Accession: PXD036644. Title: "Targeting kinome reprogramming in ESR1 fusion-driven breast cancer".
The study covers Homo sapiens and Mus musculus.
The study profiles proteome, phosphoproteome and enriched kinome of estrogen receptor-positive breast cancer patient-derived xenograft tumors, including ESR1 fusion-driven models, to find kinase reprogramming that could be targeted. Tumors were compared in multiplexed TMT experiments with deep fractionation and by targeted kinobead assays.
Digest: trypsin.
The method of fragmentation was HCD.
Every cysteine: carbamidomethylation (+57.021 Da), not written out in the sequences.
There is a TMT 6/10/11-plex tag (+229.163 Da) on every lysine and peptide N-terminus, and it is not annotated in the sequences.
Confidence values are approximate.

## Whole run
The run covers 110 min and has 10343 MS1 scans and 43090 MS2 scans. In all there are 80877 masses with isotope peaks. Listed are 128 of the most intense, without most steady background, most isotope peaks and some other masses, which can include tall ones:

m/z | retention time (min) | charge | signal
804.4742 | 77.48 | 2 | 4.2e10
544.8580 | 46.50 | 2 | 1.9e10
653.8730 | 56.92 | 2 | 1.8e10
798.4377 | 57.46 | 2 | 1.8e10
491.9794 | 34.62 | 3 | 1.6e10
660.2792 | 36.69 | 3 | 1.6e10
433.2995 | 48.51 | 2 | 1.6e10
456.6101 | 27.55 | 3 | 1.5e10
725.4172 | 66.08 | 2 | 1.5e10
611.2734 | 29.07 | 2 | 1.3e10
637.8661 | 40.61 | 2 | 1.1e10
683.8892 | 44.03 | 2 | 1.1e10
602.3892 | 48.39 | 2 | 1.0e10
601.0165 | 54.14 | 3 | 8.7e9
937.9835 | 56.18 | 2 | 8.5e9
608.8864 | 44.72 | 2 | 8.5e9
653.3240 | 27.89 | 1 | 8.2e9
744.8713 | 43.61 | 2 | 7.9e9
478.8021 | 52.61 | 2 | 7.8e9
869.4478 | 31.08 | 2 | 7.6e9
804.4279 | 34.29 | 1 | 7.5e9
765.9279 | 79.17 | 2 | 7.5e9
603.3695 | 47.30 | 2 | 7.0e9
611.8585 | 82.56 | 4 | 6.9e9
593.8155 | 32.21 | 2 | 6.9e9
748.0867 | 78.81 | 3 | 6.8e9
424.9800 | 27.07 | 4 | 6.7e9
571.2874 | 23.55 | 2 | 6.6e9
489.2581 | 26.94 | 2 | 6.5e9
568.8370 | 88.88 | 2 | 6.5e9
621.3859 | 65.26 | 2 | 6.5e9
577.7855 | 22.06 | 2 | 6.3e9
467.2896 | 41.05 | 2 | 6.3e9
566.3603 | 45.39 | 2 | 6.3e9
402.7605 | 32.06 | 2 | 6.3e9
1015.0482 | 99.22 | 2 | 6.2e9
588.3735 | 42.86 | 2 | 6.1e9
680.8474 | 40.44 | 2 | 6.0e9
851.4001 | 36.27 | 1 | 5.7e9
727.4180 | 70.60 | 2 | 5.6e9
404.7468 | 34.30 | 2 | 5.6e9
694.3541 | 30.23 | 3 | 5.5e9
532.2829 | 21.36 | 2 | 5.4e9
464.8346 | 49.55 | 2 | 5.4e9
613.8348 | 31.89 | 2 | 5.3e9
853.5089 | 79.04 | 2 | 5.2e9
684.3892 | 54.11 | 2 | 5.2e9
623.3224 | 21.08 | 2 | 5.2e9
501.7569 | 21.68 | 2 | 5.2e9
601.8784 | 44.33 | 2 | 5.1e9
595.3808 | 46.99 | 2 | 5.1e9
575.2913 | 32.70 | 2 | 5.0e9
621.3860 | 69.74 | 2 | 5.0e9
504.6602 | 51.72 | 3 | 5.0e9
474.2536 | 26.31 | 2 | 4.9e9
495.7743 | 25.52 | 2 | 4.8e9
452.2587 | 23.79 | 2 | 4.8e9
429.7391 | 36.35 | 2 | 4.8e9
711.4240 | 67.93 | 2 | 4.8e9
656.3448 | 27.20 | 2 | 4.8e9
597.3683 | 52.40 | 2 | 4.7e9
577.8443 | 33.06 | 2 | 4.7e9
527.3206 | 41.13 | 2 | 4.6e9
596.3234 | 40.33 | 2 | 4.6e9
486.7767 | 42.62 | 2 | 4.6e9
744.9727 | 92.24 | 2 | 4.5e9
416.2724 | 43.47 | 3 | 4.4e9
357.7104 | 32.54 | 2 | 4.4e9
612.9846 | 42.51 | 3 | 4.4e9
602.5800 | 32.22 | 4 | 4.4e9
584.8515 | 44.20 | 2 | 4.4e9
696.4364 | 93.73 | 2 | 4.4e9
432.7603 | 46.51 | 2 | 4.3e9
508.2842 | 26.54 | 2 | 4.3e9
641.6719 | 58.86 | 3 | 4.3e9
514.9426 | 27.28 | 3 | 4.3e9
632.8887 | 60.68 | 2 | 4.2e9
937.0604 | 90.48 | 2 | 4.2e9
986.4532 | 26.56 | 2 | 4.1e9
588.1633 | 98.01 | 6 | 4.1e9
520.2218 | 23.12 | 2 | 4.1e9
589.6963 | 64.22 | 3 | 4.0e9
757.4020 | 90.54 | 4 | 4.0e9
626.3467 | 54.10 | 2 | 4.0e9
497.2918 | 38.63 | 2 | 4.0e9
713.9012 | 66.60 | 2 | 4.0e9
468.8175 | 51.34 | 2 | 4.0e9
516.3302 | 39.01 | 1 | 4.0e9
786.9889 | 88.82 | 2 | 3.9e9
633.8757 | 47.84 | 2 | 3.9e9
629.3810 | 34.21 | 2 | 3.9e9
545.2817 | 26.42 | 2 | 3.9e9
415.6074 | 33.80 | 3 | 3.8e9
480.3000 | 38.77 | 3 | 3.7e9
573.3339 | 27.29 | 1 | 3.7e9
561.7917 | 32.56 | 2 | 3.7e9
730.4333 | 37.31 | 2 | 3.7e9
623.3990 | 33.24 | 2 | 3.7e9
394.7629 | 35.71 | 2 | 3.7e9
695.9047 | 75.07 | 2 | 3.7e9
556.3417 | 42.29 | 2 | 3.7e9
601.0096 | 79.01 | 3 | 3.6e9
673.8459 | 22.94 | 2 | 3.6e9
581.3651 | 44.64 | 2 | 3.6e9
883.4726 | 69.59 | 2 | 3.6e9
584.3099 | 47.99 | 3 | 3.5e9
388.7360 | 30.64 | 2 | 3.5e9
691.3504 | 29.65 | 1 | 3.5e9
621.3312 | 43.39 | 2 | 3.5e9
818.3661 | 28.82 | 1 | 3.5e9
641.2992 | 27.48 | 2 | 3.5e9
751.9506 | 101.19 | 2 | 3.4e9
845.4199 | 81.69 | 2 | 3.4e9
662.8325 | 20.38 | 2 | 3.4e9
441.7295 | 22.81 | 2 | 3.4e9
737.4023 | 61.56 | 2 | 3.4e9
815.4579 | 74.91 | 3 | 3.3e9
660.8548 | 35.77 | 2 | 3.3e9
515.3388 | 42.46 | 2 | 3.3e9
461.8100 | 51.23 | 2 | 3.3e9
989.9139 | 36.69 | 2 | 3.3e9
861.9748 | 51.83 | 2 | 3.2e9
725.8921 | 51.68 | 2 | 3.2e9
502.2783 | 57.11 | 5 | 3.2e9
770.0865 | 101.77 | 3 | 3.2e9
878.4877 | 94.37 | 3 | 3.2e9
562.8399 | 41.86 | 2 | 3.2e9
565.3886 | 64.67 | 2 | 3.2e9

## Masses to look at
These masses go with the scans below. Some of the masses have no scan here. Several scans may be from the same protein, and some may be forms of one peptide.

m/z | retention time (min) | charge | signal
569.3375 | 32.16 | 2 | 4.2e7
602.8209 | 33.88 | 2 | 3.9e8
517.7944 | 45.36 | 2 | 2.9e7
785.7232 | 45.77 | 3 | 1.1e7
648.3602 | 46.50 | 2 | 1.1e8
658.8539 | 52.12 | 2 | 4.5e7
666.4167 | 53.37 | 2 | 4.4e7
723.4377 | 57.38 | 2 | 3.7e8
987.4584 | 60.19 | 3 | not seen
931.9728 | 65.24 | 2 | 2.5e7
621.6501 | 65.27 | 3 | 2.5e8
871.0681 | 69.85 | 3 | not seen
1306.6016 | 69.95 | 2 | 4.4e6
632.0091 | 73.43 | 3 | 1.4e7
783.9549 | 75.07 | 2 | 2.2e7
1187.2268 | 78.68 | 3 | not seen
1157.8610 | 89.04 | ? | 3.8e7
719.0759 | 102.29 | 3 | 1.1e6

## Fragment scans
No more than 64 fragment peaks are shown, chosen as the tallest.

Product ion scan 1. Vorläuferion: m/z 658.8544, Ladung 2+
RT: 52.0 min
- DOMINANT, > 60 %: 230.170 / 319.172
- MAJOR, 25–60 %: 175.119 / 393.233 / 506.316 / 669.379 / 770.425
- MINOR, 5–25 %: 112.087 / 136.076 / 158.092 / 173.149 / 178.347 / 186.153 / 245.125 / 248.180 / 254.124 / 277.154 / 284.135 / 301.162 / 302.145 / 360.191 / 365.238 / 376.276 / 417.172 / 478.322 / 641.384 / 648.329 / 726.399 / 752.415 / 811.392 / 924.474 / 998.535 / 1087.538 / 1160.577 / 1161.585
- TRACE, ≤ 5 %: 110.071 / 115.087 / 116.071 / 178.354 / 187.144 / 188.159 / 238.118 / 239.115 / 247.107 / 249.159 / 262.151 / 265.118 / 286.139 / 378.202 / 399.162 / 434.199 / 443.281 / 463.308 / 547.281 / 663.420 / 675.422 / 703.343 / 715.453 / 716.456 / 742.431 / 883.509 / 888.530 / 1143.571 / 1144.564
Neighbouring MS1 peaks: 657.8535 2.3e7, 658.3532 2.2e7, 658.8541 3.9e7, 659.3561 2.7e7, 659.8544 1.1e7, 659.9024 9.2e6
Interpreted peaks:
Imm-R-NH3 112.09
Imm-Y 136.08
y1-NH3+ 158.09
y1+ 175.12
cleaved tag 230.17
y2-NH3+ 245.13
int YT-H2O 247.11
int IY-CO 249.16
y2+ 262.15
int YT 265.12
int IY 277.15
int IDG 286.14
y3-H2O+ 301.16
y3-NH3+ 302.15
y3+ 319.17
int IYT-H2O 360.19
a1+ 365.24
int IYT 378.20
b1+ 393.23
y4-NH3+ 417.17
y4+ 434.20
a2+ 478.32
b2+ 506.32
y5+ 547.28
a3+ 641.38
y6+ 648.33
b3+ 669.38
a4+ 742.43
b4-H2O+ 752.42
b4+ 770.43
y7+ 811.39
b5+ 883.51
y8+ 924.47
b6+ 998.54
Potential peptides:
  YIYTIDGSR (prob. 99%)
Protein: Neuronal migration protein doublecortin (DCX, O43602, Homo sapiens)

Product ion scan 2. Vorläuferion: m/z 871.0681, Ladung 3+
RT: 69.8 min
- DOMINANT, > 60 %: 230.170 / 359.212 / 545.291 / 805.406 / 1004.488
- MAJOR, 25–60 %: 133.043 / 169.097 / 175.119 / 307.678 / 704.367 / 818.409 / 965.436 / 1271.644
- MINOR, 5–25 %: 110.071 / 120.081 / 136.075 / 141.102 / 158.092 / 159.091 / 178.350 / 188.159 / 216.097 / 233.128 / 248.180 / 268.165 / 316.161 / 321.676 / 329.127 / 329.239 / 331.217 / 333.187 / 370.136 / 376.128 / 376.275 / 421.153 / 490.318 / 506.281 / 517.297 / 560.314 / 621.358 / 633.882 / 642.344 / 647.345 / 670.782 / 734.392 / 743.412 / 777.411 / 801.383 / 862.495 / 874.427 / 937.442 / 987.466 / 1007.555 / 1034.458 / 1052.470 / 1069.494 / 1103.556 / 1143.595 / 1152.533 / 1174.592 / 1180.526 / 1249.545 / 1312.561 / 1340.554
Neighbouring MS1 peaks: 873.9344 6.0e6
Interpreted peaks:
Imm-C(cam) 133.04
Imm-Y 136.08
int PA-CO 141.10
y1-NH3+ 158.09
Imm-W 159.09
int PA 169.10
y1+ 175.12
int SQ 216.10
cleaved tag 230.17
int PAV 268.17
y3-NH3+ 316.16
int CPA 329.13
a1+ 331.22
y3+ 333.19
b1+ 359.21
int CSQ 376.13
int PYC 421.15
a2+ 517.30
b2+ 545.29
y6+ 560.31
b3+ 642.34
y7+ 647.35
y8+ 704.37
a4+ 777.41
y9-NH3+ 801.38
b4+ 805.41
y9+ 818.41
a5+ 937.44
b5+ 965.44
y10-NH3+ 987.47
y10+ 1004.49
b6-H2O+ 1034.46
b6+ 1052.47
y11+ 1103.56
a7+ 1152.53
y12+ 1174.59
b7+ 1180.53
y13+ 1271.64
a8+ 1312.56
b8+ 1340.55
Potential peptides:
  EWPYCSQCPAVWNGSGAVSAR (prob. 99%)
Protein: Syntaxin-binding protein 3 (STXBP3, O00186, Homo sapiens)

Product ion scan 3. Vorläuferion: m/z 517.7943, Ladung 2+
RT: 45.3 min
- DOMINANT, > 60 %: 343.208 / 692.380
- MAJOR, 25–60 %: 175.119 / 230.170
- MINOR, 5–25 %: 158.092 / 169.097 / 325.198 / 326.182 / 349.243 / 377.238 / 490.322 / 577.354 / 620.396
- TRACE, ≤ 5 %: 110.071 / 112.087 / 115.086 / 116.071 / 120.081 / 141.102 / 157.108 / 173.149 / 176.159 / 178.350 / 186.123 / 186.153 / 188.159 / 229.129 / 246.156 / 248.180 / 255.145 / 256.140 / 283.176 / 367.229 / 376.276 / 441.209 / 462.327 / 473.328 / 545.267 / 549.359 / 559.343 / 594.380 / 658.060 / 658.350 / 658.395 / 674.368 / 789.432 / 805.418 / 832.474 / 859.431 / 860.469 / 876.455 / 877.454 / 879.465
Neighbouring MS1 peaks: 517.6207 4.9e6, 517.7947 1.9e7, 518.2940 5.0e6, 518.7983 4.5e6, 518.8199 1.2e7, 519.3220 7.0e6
Interpreted peaks:
Imm-R-NH3 112.09
Imm-F 120.08
int PA-CO 141.10
y1-H2O+ 157.11
y1-NH3+ 158.09
int PA 169.10
y1+ 175.12
y2-NH3+ 229.13
cleaved tag 230.17
y2+ 246.16
y3-H2O+ 325.20
y3-NH3+ 326.18
y3+ 343.21
a1+ 349.24
b1+ 377.24
y4-NH3+ 441.21
a2+ 462.33
b2+ 490.32
y5+ 545.27
a3+ 549.36
b3-H2O+ 559.34
b3+ 577.35
y6+ 658.35
b4-H2O+ 674.37
b4+ 692.38
b5+ 789.43
a6+ 832.47
b6+ 860.47
Potential peptides:
  FLSDPAR (prob. 99%)
Protein: tRNA N(3)-cytidine methyltransferase METTL2B (METTL2B, Q6P1Q9, Homo sapiens) (or a close relative)

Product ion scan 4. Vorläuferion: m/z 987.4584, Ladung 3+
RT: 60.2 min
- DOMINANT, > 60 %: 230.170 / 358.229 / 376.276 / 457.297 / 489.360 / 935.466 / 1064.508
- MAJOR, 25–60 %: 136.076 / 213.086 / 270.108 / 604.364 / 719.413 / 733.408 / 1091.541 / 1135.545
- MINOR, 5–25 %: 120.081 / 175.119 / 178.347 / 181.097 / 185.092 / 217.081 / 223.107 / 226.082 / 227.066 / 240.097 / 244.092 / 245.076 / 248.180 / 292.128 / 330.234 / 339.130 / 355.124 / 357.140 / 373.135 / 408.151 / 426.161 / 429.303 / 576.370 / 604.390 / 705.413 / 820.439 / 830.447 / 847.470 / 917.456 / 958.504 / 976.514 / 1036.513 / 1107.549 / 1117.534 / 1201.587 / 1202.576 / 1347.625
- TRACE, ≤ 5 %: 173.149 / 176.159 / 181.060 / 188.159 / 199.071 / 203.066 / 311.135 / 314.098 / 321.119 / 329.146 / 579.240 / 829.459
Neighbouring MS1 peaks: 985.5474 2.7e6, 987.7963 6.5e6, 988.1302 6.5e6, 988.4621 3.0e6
Interpreted peaks:
Imm-F 120.08
Imm-Y 136.08
int PD-CO 185.09
int ES-H2O 199.07
int SD 203.07
int PD 213.09
int ES 217.08
int DE-H2O 227.07
cleaved tag 230.17
int QD 244.09
int DE 245.08
int PDG 270.11
int YQ 292.13
a1+ 330.23
int QDE-H2O 355.12
int PDGS 357.14
b1+ 358.23
int QDE 373.14
y1+ 376.28
a2+ 429.30
b2+ 457.30
y2+ 489.36
a3+ 576.37
b3+ 604.36
y3+ 604.39
a4+ 705.41
y4+ 719.41
b4+ 733.41
b5+ 820.44
y5-H2O+ 829.46
y5-NH3+ 830.45
y5+ 847.47
b6-H2O+ 917.46
b6+ 935.47
y6-H2O+ 958.50
y6+ 976.51
a7+ 1036.51
b7+ 1064.51
y7+ 1091.54
a8+ 1107.55
b8-H2O+ 1117.53
b8+ 1135.55
y8-H2O+ 1201.59
y8-NH3+ 1202.58
b10+ 1347.63
Potential peptides:
  QVFESDEAPDGSSYQDEQDDLK (prob. 99%)
Protein: Dedicator of cytokinesis protein 7 (Dock7, Q8R1A4, Mus musculus)

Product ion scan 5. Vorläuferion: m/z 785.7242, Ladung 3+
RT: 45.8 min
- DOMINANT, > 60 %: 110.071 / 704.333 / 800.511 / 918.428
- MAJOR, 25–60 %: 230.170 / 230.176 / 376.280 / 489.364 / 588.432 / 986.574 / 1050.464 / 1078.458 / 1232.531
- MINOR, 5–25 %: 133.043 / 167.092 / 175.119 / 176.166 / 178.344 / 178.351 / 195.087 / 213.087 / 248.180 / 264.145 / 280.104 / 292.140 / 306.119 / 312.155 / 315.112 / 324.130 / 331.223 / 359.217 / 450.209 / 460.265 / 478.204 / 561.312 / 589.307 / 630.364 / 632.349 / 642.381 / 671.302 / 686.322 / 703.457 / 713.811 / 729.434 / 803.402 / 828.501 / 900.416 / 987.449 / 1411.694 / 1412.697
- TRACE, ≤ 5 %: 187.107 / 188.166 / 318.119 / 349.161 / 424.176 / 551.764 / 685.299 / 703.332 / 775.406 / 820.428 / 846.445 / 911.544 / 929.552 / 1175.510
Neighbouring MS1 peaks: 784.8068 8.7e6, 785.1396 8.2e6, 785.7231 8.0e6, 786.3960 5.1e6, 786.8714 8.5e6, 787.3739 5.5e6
Interpreted peaks:
Imm-H 110.07
Imm-C(cam) 133.04
int GH-CO 167.09
int GH 195.09
int PD 213.09
cleaved tag 230.17
int PGH 292.14
int HGE-H2O 306.12
int PDV 312.16
int CPG 315.11
int HGE 324.13
a1+ 331.22
int PGHG 349.16
b1+ 359.22
y1+ 376.28
b2+ 460.27
int PGHGE 478.20
y2+ 489.36
a3+ 561.31
y3+ 588.43
b3+ 589.31
b10++ 685.30
b4-H2O+ 686.32
y4+ 703.46
b4+ 704.33
b11++ 713.81
a5+ 775.41
y5+ 800.51
b5+ 803.40
b6-H2O+ 900.42
y6-H2O+ 911.54
b6+ 918.43
y6+ 929.55
y7+ 986.57
a7+ 1050.46
b7+ 1078.46
b8+ 1175.51
b9+ 1232.53
Potential peptides:
  ETEDVDCPGHGEPDVLK (prob. 99%)
Protein: Isoform 3 of Transmembrane protein 40 (TMEM40, Q8WWA1-3, Homo sapiens)

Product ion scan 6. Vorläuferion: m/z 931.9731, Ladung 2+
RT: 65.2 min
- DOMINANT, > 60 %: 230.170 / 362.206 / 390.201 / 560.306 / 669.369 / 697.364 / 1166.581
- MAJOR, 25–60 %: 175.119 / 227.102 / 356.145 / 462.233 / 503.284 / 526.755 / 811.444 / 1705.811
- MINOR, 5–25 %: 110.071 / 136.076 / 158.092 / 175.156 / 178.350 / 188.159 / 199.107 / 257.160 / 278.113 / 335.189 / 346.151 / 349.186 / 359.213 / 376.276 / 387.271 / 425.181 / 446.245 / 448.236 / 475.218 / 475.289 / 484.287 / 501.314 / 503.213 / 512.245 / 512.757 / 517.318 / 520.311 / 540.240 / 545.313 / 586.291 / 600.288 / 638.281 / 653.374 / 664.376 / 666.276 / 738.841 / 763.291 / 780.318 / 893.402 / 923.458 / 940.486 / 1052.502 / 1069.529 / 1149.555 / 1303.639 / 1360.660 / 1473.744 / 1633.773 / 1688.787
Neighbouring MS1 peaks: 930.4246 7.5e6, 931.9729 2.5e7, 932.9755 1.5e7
Interpreted peaks:
Imm-H 110.07
Imm-Y 136.08
y1-NH3+ 158.09
y1+ 175.12
int PE-CO 199.11
int PE 227.10
cleaved tag 230.17
y2-NH3+ 257.16
int YN 278.11
int PEE 356.15
a1+ 362.21
y3+ 387.27
b1+ 390.20
int FYN 425.18
b6++ 462.23
a2+ 475.29
y4-NH3+ 484.29
y4+ 501.31
int PEEF 503.21
b2+ 503.28
b7++ 526.76
b3+ 560.31
b8++ 600.29
y5+ 664.38
int PEEFY 666.28
a4+ 669.37
b4+ 697.36
b10++ 738.84
int PEEFYN 780.32
y6+ 811.44
b6+ 923.46
y7+ 940.49
b7+ 1052.50
y8+ 1069.53
y9-NH3+ 1149.56
y9+ 1166.58
y10+ 1303.64
y11+ 1360.66
y12+ 1473.74
Potential peptides:
  CLGHPEEFYNLVR (prob. 99%)
Protein: Squalene synthase (FDFT1, P37268, Homo sapiens)

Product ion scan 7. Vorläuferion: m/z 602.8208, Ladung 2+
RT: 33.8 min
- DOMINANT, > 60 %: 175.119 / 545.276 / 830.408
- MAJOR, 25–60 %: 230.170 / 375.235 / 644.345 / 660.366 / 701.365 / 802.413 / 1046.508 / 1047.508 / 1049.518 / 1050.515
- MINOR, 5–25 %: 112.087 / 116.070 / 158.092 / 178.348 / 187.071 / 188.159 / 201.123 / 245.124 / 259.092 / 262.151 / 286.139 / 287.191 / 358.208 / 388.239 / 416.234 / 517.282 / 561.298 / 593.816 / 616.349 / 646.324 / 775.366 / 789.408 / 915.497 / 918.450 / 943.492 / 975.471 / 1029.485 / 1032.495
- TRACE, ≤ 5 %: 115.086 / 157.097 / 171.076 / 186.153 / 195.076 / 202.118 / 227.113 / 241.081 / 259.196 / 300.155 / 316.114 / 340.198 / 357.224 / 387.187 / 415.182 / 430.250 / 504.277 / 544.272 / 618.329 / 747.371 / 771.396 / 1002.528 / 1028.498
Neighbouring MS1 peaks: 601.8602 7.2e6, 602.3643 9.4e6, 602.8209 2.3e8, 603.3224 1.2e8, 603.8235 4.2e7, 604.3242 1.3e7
Interpreted peaks:
Imm-R-NH3 112.09
int VG 157.10
y1-NH3+ 158.09
y1+ 175.12
int GE 187.07
int LS 201.12
cleaved tag 230.17
int EE-H2O 241.08
y2-NH3+ 245.12
int EE 259.09
a1+ 259.20
y2+ 262.15
int EVG 286.14
b1+ 287.19
int GEL 300.16
y3-H2O+ 357.22
y3-NH3+ 358.21
y3+ 375.24
int GELS 387.19
a2+ 388.24
int EEVG 415.18
b2+ 416.23
y4+ 504.28
a3+ 517.28
y5-NH3+ 544.27
b3+ 545.28
y5+ 561.30
precursor-H2O++ 593.82
a4+ 616.35
b4+ 644.35
y6+ 660.37
b5+ 701.37
y7-H2O+ 771.40
y7+ 789.41
a6+ 802.41
b6+ 830.41
a7+ 915.50
y8+ 918.45
b7+ 943.49
Potential peptides:
  GEEVGELSR (prob. 99%)
Protein: 2',3'-cyclic-nucleotide 3'-phosphodiesterase (CNP, P09543, Homo sapiens)

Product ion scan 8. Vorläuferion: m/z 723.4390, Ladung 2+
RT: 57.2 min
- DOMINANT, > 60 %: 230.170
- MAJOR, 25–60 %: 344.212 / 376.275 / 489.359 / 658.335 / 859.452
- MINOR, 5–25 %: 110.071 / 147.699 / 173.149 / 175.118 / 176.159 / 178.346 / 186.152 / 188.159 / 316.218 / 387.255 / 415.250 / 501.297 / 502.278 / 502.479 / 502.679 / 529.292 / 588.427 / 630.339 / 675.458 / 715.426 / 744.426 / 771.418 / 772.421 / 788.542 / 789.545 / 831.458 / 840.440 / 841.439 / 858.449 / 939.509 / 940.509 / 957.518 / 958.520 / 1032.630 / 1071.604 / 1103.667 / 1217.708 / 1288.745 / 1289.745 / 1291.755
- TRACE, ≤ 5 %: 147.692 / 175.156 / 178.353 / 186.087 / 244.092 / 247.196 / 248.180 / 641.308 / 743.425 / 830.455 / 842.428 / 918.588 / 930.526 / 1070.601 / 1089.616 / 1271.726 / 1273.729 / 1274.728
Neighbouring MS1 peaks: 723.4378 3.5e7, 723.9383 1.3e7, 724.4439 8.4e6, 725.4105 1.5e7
Interpreted peaks:
int AN 186.09
cleaved tag 230.17
int NE 244.09
a1+ 316.22
b1+ 344.21
y1+ 376.28
a2+ 387.26
b2+ 415.25
y2+ 489.36
a3+ 501.30
b3+ 529.29
y3+ 588.43
a4+ 630.34
b4-NH3+ 641.31
b4+ 658.34
y4+ 675.46
a5+ 743.43
b5+ 771.42
y5+ 788.54
a6+ 830.46
b6-H2O+ 840.44
b6+ 858.45
b7-H2O+ 939.51
b7+ 957.52
b8+ 1070.60
Potential peptides:
  NANELSVLK (prob. 99%)
Protein: Epidermal growth factor receptor kinase substrate 8-like protein 2 (EPS8L2, Q9H6S3, Homo sapiens)

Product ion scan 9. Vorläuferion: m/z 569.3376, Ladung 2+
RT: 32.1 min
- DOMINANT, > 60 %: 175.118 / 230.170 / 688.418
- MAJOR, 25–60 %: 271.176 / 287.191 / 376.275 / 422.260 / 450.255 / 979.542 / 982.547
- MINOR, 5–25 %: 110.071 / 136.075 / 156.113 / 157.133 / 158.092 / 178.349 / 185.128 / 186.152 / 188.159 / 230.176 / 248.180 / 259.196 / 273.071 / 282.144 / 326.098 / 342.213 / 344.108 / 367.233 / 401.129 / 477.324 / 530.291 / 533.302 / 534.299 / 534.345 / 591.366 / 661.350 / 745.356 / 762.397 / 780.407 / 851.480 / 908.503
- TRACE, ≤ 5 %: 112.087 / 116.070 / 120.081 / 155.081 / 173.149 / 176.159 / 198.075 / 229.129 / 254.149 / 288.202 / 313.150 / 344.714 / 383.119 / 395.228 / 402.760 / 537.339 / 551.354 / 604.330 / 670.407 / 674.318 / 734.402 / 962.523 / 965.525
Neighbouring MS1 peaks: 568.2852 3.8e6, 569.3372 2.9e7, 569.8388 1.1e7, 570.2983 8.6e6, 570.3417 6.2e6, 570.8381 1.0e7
Interpreted peaks:
Imm-Y 136.08
int PG 155.08
cleaved tag 230.17
a1+ 259.20
b1+ 287.19
int PGGT 313.15
y5++ 344.71
y1+ 376.28
a2+ 422.26
b2+ 450.26
y2+ 477.32
y3+ 534.35
y4+ 591.37
b4+ 604.33
b5+ 661.35
y5-H2O+ 670.41
y5+ 688.42
a6+ 734.40
b6+ 762.40
y6+ 851.48
Potential peptides:
  GYPGGTK (prob. 99%)
Protein: Unconventional myosin-Ie (Myo1e, E9Q634, Mus musculus)

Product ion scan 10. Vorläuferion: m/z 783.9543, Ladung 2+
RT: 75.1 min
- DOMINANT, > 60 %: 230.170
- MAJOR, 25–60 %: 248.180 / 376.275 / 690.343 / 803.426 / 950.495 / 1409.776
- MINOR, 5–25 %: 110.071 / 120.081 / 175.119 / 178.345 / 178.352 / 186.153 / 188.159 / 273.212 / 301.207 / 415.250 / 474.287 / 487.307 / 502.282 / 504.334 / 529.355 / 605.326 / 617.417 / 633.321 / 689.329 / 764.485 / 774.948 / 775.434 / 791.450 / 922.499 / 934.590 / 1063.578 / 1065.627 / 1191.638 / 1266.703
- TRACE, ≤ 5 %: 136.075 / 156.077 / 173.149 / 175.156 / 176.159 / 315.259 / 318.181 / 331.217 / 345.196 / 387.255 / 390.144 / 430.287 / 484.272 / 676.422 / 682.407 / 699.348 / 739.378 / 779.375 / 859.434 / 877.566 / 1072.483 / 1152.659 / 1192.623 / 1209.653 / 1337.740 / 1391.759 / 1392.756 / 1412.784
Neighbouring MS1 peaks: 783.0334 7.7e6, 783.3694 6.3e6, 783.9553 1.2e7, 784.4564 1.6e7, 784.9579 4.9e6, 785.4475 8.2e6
Interpreted peaks:
Imm-F 120.08
cleaved tag 230.17
a1+ 273.21
b1+ 301.21
int GLF 318.18
y1+ 376.28
a2+ 387.26
int NSMG 390.14
b2+ 415.25
a3+ 474.29
b3-H2O+ 484.27
y2-NH3+ 487.31
b3+ 502.28
y2+ 504.33
a4+ 605.33
y3+ 617.42
b4+ 633.32
b5+ 690.34
y4+ 764.49
precursor-H2O++ 774.95
a6+ 775.43
b6+ 803.43
y5+ 877.57
a7+ 922.50
y6+ 934.59
b7+ 950.50
b8+ 1063.58
y7+ 1065.63
y8+ 1152.66
b9+ 1191.64
y9+ 1266.70
Potential peptides:
  ANSMGLFLQK (prob. 99%)
Protein: Squalene synthase (FDFT1, P37268, Homo sapiens)

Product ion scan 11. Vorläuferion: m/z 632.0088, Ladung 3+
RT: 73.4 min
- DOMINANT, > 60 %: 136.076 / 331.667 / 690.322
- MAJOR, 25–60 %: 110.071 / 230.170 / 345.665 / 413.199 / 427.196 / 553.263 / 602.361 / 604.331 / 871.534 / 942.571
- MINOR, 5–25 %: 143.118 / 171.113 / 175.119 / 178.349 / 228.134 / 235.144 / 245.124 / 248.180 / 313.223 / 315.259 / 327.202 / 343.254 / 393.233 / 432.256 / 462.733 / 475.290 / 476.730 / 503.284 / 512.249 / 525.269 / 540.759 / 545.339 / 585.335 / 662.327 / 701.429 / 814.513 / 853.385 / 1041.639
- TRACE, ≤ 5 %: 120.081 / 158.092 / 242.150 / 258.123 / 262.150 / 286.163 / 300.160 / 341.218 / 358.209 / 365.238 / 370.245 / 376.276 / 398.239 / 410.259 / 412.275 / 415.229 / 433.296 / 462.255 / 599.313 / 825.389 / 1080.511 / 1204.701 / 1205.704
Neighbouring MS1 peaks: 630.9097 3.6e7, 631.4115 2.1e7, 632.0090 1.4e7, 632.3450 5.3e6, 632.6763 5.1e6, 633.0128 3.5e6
Interpreted peaks:
Imm-H 110.07
Imm-Y 136.08
int VA-CO 143.12
y1-NH3+ 158.09
int VA 171.11
y1+ 175.12
int VAG 228.13
cleaved tag 230.17
int AGL 242.15
y2-NH3+ 245.12
y2+ 262.15
int GLVG 327.20
int VAGL 341.22
b3++ 345.67
y3-NH3+ 358.21
a1+ 365.24
b1+ 393.23
y4-NH3+ 415.23
b4++ 427.20
y4+ 432.26
b5++ 476.73
b6++ 512.25
a2+ 525.27
b7++ 540.76
y5+ 545.34
b2+ 553.26
y6-NH3+ 585.34
y6+ 602.36
a3+ 662.33
b3+ 690.32
y7+ 701.43
y8+ 814.51
a4+ 825.39
b4+ 853.39
y9+ 871.53
y10+ 942.57
y11+ 1041.64
b7+ 1080.51
y12+ 1204.70
y12+ M+1 1205.70
Potential peptides:
  YCHYVAGLVGIGLSR (prob. 99%)
Protein: Squalene synthase (FDFT1, P37268, Homo sapiens)

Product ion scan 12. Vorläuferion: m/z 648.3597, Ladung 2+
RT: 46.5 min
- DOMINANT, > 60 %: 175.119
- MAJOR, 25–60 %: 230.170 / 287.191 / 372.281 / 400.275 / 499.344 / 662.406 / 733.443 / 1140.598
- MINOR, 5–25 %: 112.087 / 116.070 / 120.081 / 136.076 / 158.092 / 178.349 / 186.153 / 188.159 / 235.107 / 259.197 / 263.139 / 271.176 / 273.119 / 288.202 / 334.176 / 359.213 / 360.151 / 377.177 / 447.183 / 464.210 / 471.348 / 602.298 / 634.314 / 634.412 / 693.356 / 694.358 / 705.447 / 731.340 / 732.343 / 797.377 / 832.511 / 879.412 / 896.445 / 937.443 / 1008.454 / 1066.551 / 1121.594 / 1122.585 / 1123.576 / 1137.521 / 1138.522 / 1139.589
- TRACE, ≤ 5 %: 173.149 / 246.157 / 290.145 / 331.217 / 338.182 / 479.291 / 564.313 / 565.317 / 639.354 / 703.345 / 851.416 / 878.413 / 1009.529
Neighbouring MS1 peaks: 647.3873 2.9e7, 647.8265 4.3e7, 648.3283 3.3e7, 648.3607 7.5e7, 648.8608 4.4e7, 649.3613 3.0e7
Interpreted peaks:
Imm-R-NH3 112.09
Imm-Y 136.08
y1-NH3+ 158.09
y1+ 175.12
cleaved tag 230.17
int YA 235.11
a1+ 259.20
int VY 263.14
y2-NH3+ 273.12
b1+ 287.19
y2+ 290.15
int VYA 334.18
y3-NH3+ 360.15
a2+ 372.28
y3+ 377.18
b2+ 400.28
y4-NH3+ 447.18
y4+ 464.21
a3+ 471.35
b3+ 499.34
y6+ 634.31
a4+ 634.41
precursor-H2O++ 639.35
b4+ 662.41
a5+ 705.45
b5+ 733.44
y7+ 797.38
b6+ 832.51
y8-NH3+ 879.41
y8+ 896.45
y9+ 1009.53
b9+ 1121.59
Potential peptides:
  GIVYAVSSDR (prob. 99%)
Protein: Neuronal migration protein doublecortin (DCX, O43602, Homo sapiens)
Likely co-fragmented peptide: EAGDEFELR [z=2] - y2+ 288.20, y4+ 564.31, b4+ 602.30, y5+ 693.36, b5+ 731.34, b6+ 878.41

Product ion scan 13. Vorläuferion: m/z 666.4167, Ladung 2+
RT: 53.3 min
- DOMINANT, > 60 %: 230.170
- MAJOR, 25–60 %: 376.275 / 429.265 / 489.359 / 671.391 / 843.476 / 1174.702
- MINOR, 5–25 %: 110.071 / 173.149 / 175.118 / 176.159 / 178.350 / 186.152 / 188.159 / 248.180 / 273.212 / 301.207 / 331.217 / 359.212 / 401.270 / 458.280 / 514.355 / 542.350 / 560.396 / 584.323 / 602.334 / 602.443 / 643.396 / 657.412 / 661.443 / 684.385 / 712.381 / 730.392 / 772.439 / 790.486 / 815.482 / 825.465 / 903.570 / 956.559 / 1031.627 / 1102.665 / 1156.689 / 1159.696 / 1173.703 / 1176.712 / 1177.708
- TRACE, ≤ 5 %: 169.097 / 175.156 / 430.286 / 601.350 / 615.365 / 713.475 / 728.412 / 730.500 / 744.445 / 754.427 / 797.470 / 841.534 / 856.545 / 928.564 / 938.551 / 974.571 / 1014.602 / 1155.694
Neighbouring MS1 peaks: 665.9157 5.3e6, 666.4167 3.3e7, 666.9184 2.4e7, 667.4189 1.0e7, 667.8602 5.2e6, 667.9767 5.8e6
Interpreted peaks:
cleaved tag 230.17
a1+ 273.21
b1+ 301.21
y1+ 376.28
a2+ 401.27
b2+ 429.27
y2+ 489.36
a3+ 514.36
b3+ 542.35
y3+ 560.40
a4+ 643.40
precursor-H2O++ 657.41
y4+ 661.44
b4+ 671.39
a5+ 744.45
b5-H2O+ 754.43
b5+ 772.44
y5+ 790.49
a6+ 815.48
b6-H2O+ 825.47
b6+ 843.48
y6+ 903.57
a7+ 928.56
b7-H2O+ 938.55
b7+ 956.56
y7-NH3+ 1014.60
y7+ 1031.63
Potential peptides:
  AQLETALK (prob. 99%)
Protein: Helicase MOV-10 (MOV10, Q9HCE1, Homo sapiens) (or a close relative)

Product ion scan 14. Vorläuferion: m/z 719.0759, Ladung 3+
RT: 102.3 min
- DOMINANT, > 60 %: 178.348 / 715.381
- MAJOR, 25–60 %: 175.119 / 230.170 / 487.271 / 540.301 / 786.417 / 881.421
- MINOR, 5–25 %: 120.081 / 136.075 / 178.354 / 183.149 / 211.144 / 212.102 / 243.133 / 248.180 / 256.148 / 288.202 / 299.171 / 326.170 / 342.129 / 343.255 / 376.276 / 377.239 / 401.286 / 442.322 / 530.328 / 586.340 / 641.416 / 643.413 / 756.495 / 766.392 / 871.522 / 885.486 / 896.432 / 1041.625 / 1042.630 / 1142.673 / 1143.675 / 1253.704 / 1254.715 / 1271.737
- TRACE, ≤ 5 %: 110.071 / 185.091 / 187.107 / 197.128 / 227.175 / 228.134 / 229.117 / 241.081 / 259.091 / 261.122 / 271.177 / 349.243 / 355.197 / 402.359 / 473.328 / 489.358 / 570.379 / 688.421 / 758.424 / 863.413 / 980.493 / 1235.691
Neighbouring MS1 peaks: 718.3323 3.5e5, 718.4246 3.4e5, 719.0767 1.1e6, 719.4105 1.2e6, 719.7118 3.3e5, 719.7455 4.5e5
Interpreted peaks:
y1+ 175.12
cleaved tag 230.17
y2-NH3+ 271.18
y2+ 288.20
int AVQ 299.17
y3+ 401.29
b3+ 487.27
y4+ 530.33
b4+ 586.34
y5+ 643.41
b5+ 715.38
y6+ 756.50
a6+ 758.42
b6+ 786.42
y7+ 871.52
b7+ 885.49
y9+ 1041.63
y10+ 1142.67
y10+ M+1 1143.68
y11-NH3+ 1253.70
y11-NH3+ M+1 1254.72
Potential peptides:
  AADVEAVQTGLDLLEILR (prob. 99%)
Protein: 2',3'-cyclic-nucleotide 3'-phosphodiesterase (CNP, P09543, Homo sapiens)

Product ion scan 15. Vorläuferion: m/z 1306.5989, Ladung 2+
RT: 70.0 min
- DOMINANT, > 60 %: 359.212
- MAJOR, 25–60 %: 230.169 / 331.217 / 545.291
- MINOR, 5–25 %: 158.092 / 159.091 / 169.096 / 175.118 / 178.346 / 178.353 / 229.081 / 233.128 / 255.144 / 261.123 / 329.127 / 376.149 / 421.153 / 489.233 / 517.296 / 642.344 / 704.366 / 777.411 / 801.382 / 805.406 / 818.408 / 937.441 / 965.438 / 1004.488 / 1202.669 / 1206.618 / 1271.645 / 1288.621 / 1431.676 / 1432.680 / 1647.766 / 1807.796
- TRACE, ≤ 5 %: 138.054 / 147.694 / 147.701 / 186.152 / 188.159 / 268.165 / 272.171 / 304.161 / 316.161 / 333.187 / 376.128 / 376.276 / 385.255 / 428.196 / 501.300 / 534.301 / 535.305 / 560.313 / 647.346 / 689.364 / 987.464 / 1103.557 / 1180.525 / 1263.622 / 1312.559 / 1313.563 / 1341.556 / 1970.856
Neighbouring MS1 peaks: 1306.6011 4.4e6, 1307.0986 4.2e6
Interpreted peaks:
y1-NH3+ 158.09
Imm-W 159.09
int PA 169.10
y1+ 175.12
cleaved tag 230.17
int PY-CO 233.13
int PY 261.12
int PAV 268.17
y3-NH3+ 316.16
int CPA 329.13
a1+ 331.22
y3+ 333.19
b1+ 359.21
int CSQ 376.13
int PYC 421.15
int CPAV 428.20
a2+ 517.30
b2+ 545.29
y6+ 560.31
b3+ 642.34
y7+ 647.35
y8+ 704.37
a4+ 777.41
y9-NH3+ 801.38
b4+ 805.41
y9+ 818.41
a5+ 937.44
b5+ 965.44
y10-NH3+ 987.46
y10+ 1004.49
y11+ 1103.56
b7+ 1180.53
y13+ 1271.65
y14+ 1431.68
y14+ M+1 1432.68
Potential peptides:
  EWPYCSQCPAVWNGSGAVSAR as its M+1 isotope (prob. 55%)
  EWPYCSQ[+0.9840]CPAVWNGSGAVSAR (prob. 35%)
Protein: Syntaxin-binding protein 3 (STXBP3, O00186, Homo sapiens)

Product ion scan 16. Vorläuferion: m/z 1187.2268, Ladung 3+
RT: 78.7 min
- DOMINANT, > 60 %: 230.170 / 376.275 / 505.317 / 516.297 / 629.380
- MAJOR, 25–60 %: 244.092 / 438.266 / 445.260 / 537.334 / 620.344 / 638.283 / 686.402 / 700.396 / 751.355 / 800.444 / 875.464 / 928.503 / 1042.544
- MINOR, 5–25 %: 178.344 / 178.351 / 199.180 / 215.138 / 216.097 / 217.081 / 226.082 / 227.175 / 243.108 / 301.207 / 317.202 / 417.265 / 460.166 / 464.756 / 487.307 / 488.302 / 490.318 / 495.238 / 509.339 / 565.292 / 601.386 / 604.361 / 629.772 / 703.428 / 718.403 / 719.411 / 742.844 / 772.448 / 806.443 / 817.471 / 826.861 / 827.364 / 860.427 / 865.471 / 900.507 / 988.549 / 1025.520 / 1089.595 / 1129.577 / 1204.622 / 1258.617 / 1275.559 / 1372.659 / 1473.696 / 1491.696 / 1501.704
Interpreted peaks:
cleaved tag 230.17
b1+ 301.21
y1+ 376.28
b2+ 438.27
y2+ 490.32
b6++ 495.24
a3+ 509.34
b3+ 537.33
y3+ 604.36
b9-H2O++ 629.77
b4+ 700.40
y4+ 718.40
b5+ 860.43
y5+ 865.47
y7-NH3+ 1089.60
Potential peptides:
  AHVYCEGDDVYDVMLNQTNLQFNNNK (prob. 90%)
Protein: Poly [ADP-ribose] polymerase 2 (Parp2, O88554, Mus musculus)

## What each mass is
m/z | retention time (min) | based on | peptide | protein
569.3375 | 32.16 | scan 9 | GYPGGTK | Myo1e
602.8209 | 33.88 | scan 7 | GEEVGELSR | CNP
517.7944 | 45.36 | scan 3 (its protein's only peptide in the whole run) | FLSDPAR | METTL2B (or a close relative) (rests on one peptide)
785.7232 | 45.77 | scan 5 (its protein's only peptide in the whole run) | ETEDVDCPGHGEPDVLK | TMEM40 (rests on one peptide)
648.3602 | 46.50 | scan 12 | GIVYAVSSDR | DCX
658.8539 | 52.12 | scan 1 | YIYTIDGSR | DCX
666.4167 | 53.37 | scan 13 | AQLETALK | MOV10 (or a close relative)
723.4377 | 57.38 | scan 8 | NANELSVLK | EPS8L2
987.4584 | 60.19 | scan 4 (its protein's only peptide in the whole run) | QVFESDEAPDGSSYQDEQDDLK | Dock7 (rests on one peptide)
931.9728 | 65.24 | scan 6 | CLGHPEEFYNLVR | FDFT1
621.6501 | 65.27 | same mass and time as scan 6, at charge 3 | CLGHPEEFYNLVR | FDFT1
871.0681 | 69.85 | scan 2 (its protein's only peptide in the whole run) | EWPYCSQCPAVWNGSGAVSAR | STXBP3 (rests on one peptide)
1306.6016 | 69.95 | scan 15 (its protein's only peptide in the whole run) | EWPYCSQCPAVWNGSGAVSAR as its M+1 isotope (uncertain) | STXBP3 (rests on one peptide)
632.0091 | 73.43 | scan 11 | YCHYVAGLVGIGLSR | FDFT1
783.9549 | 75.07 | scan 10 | ANSMGLFLQK | FDFT1
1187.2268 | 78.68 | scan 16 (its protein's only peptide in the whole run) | AHVYCEGDDVYDVMLNQTNLQFNNNK | Parp2 (rests on one peptide)
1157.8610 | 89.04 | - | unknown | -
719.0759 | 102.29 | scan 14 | AADVEAVQTGLDLLEILR | CNP

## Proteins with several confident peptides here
- Scans 1 and 12: 2 peptides of Neuronal migration protein doublecortin (DCX, O43602, Homo sapiens). These scans cover residues 67-76 and 103-111 of its 365 residues.
- Scans 6, 10 and 11: 3 peptides of Squalene synthase (FDFT1, P37268, Homo sapiens). These scans cover residues 6-18, 171-185 and 204-213 of its 417 residues.
- Scans 7 and 14: 2 peptides of 2',3'-cyclic-nucleotide 3'-phosphodiesterase (CNP, P09543, Homo sapiens). These scans cover residues 336-353 and 361-369 of its 421 residues.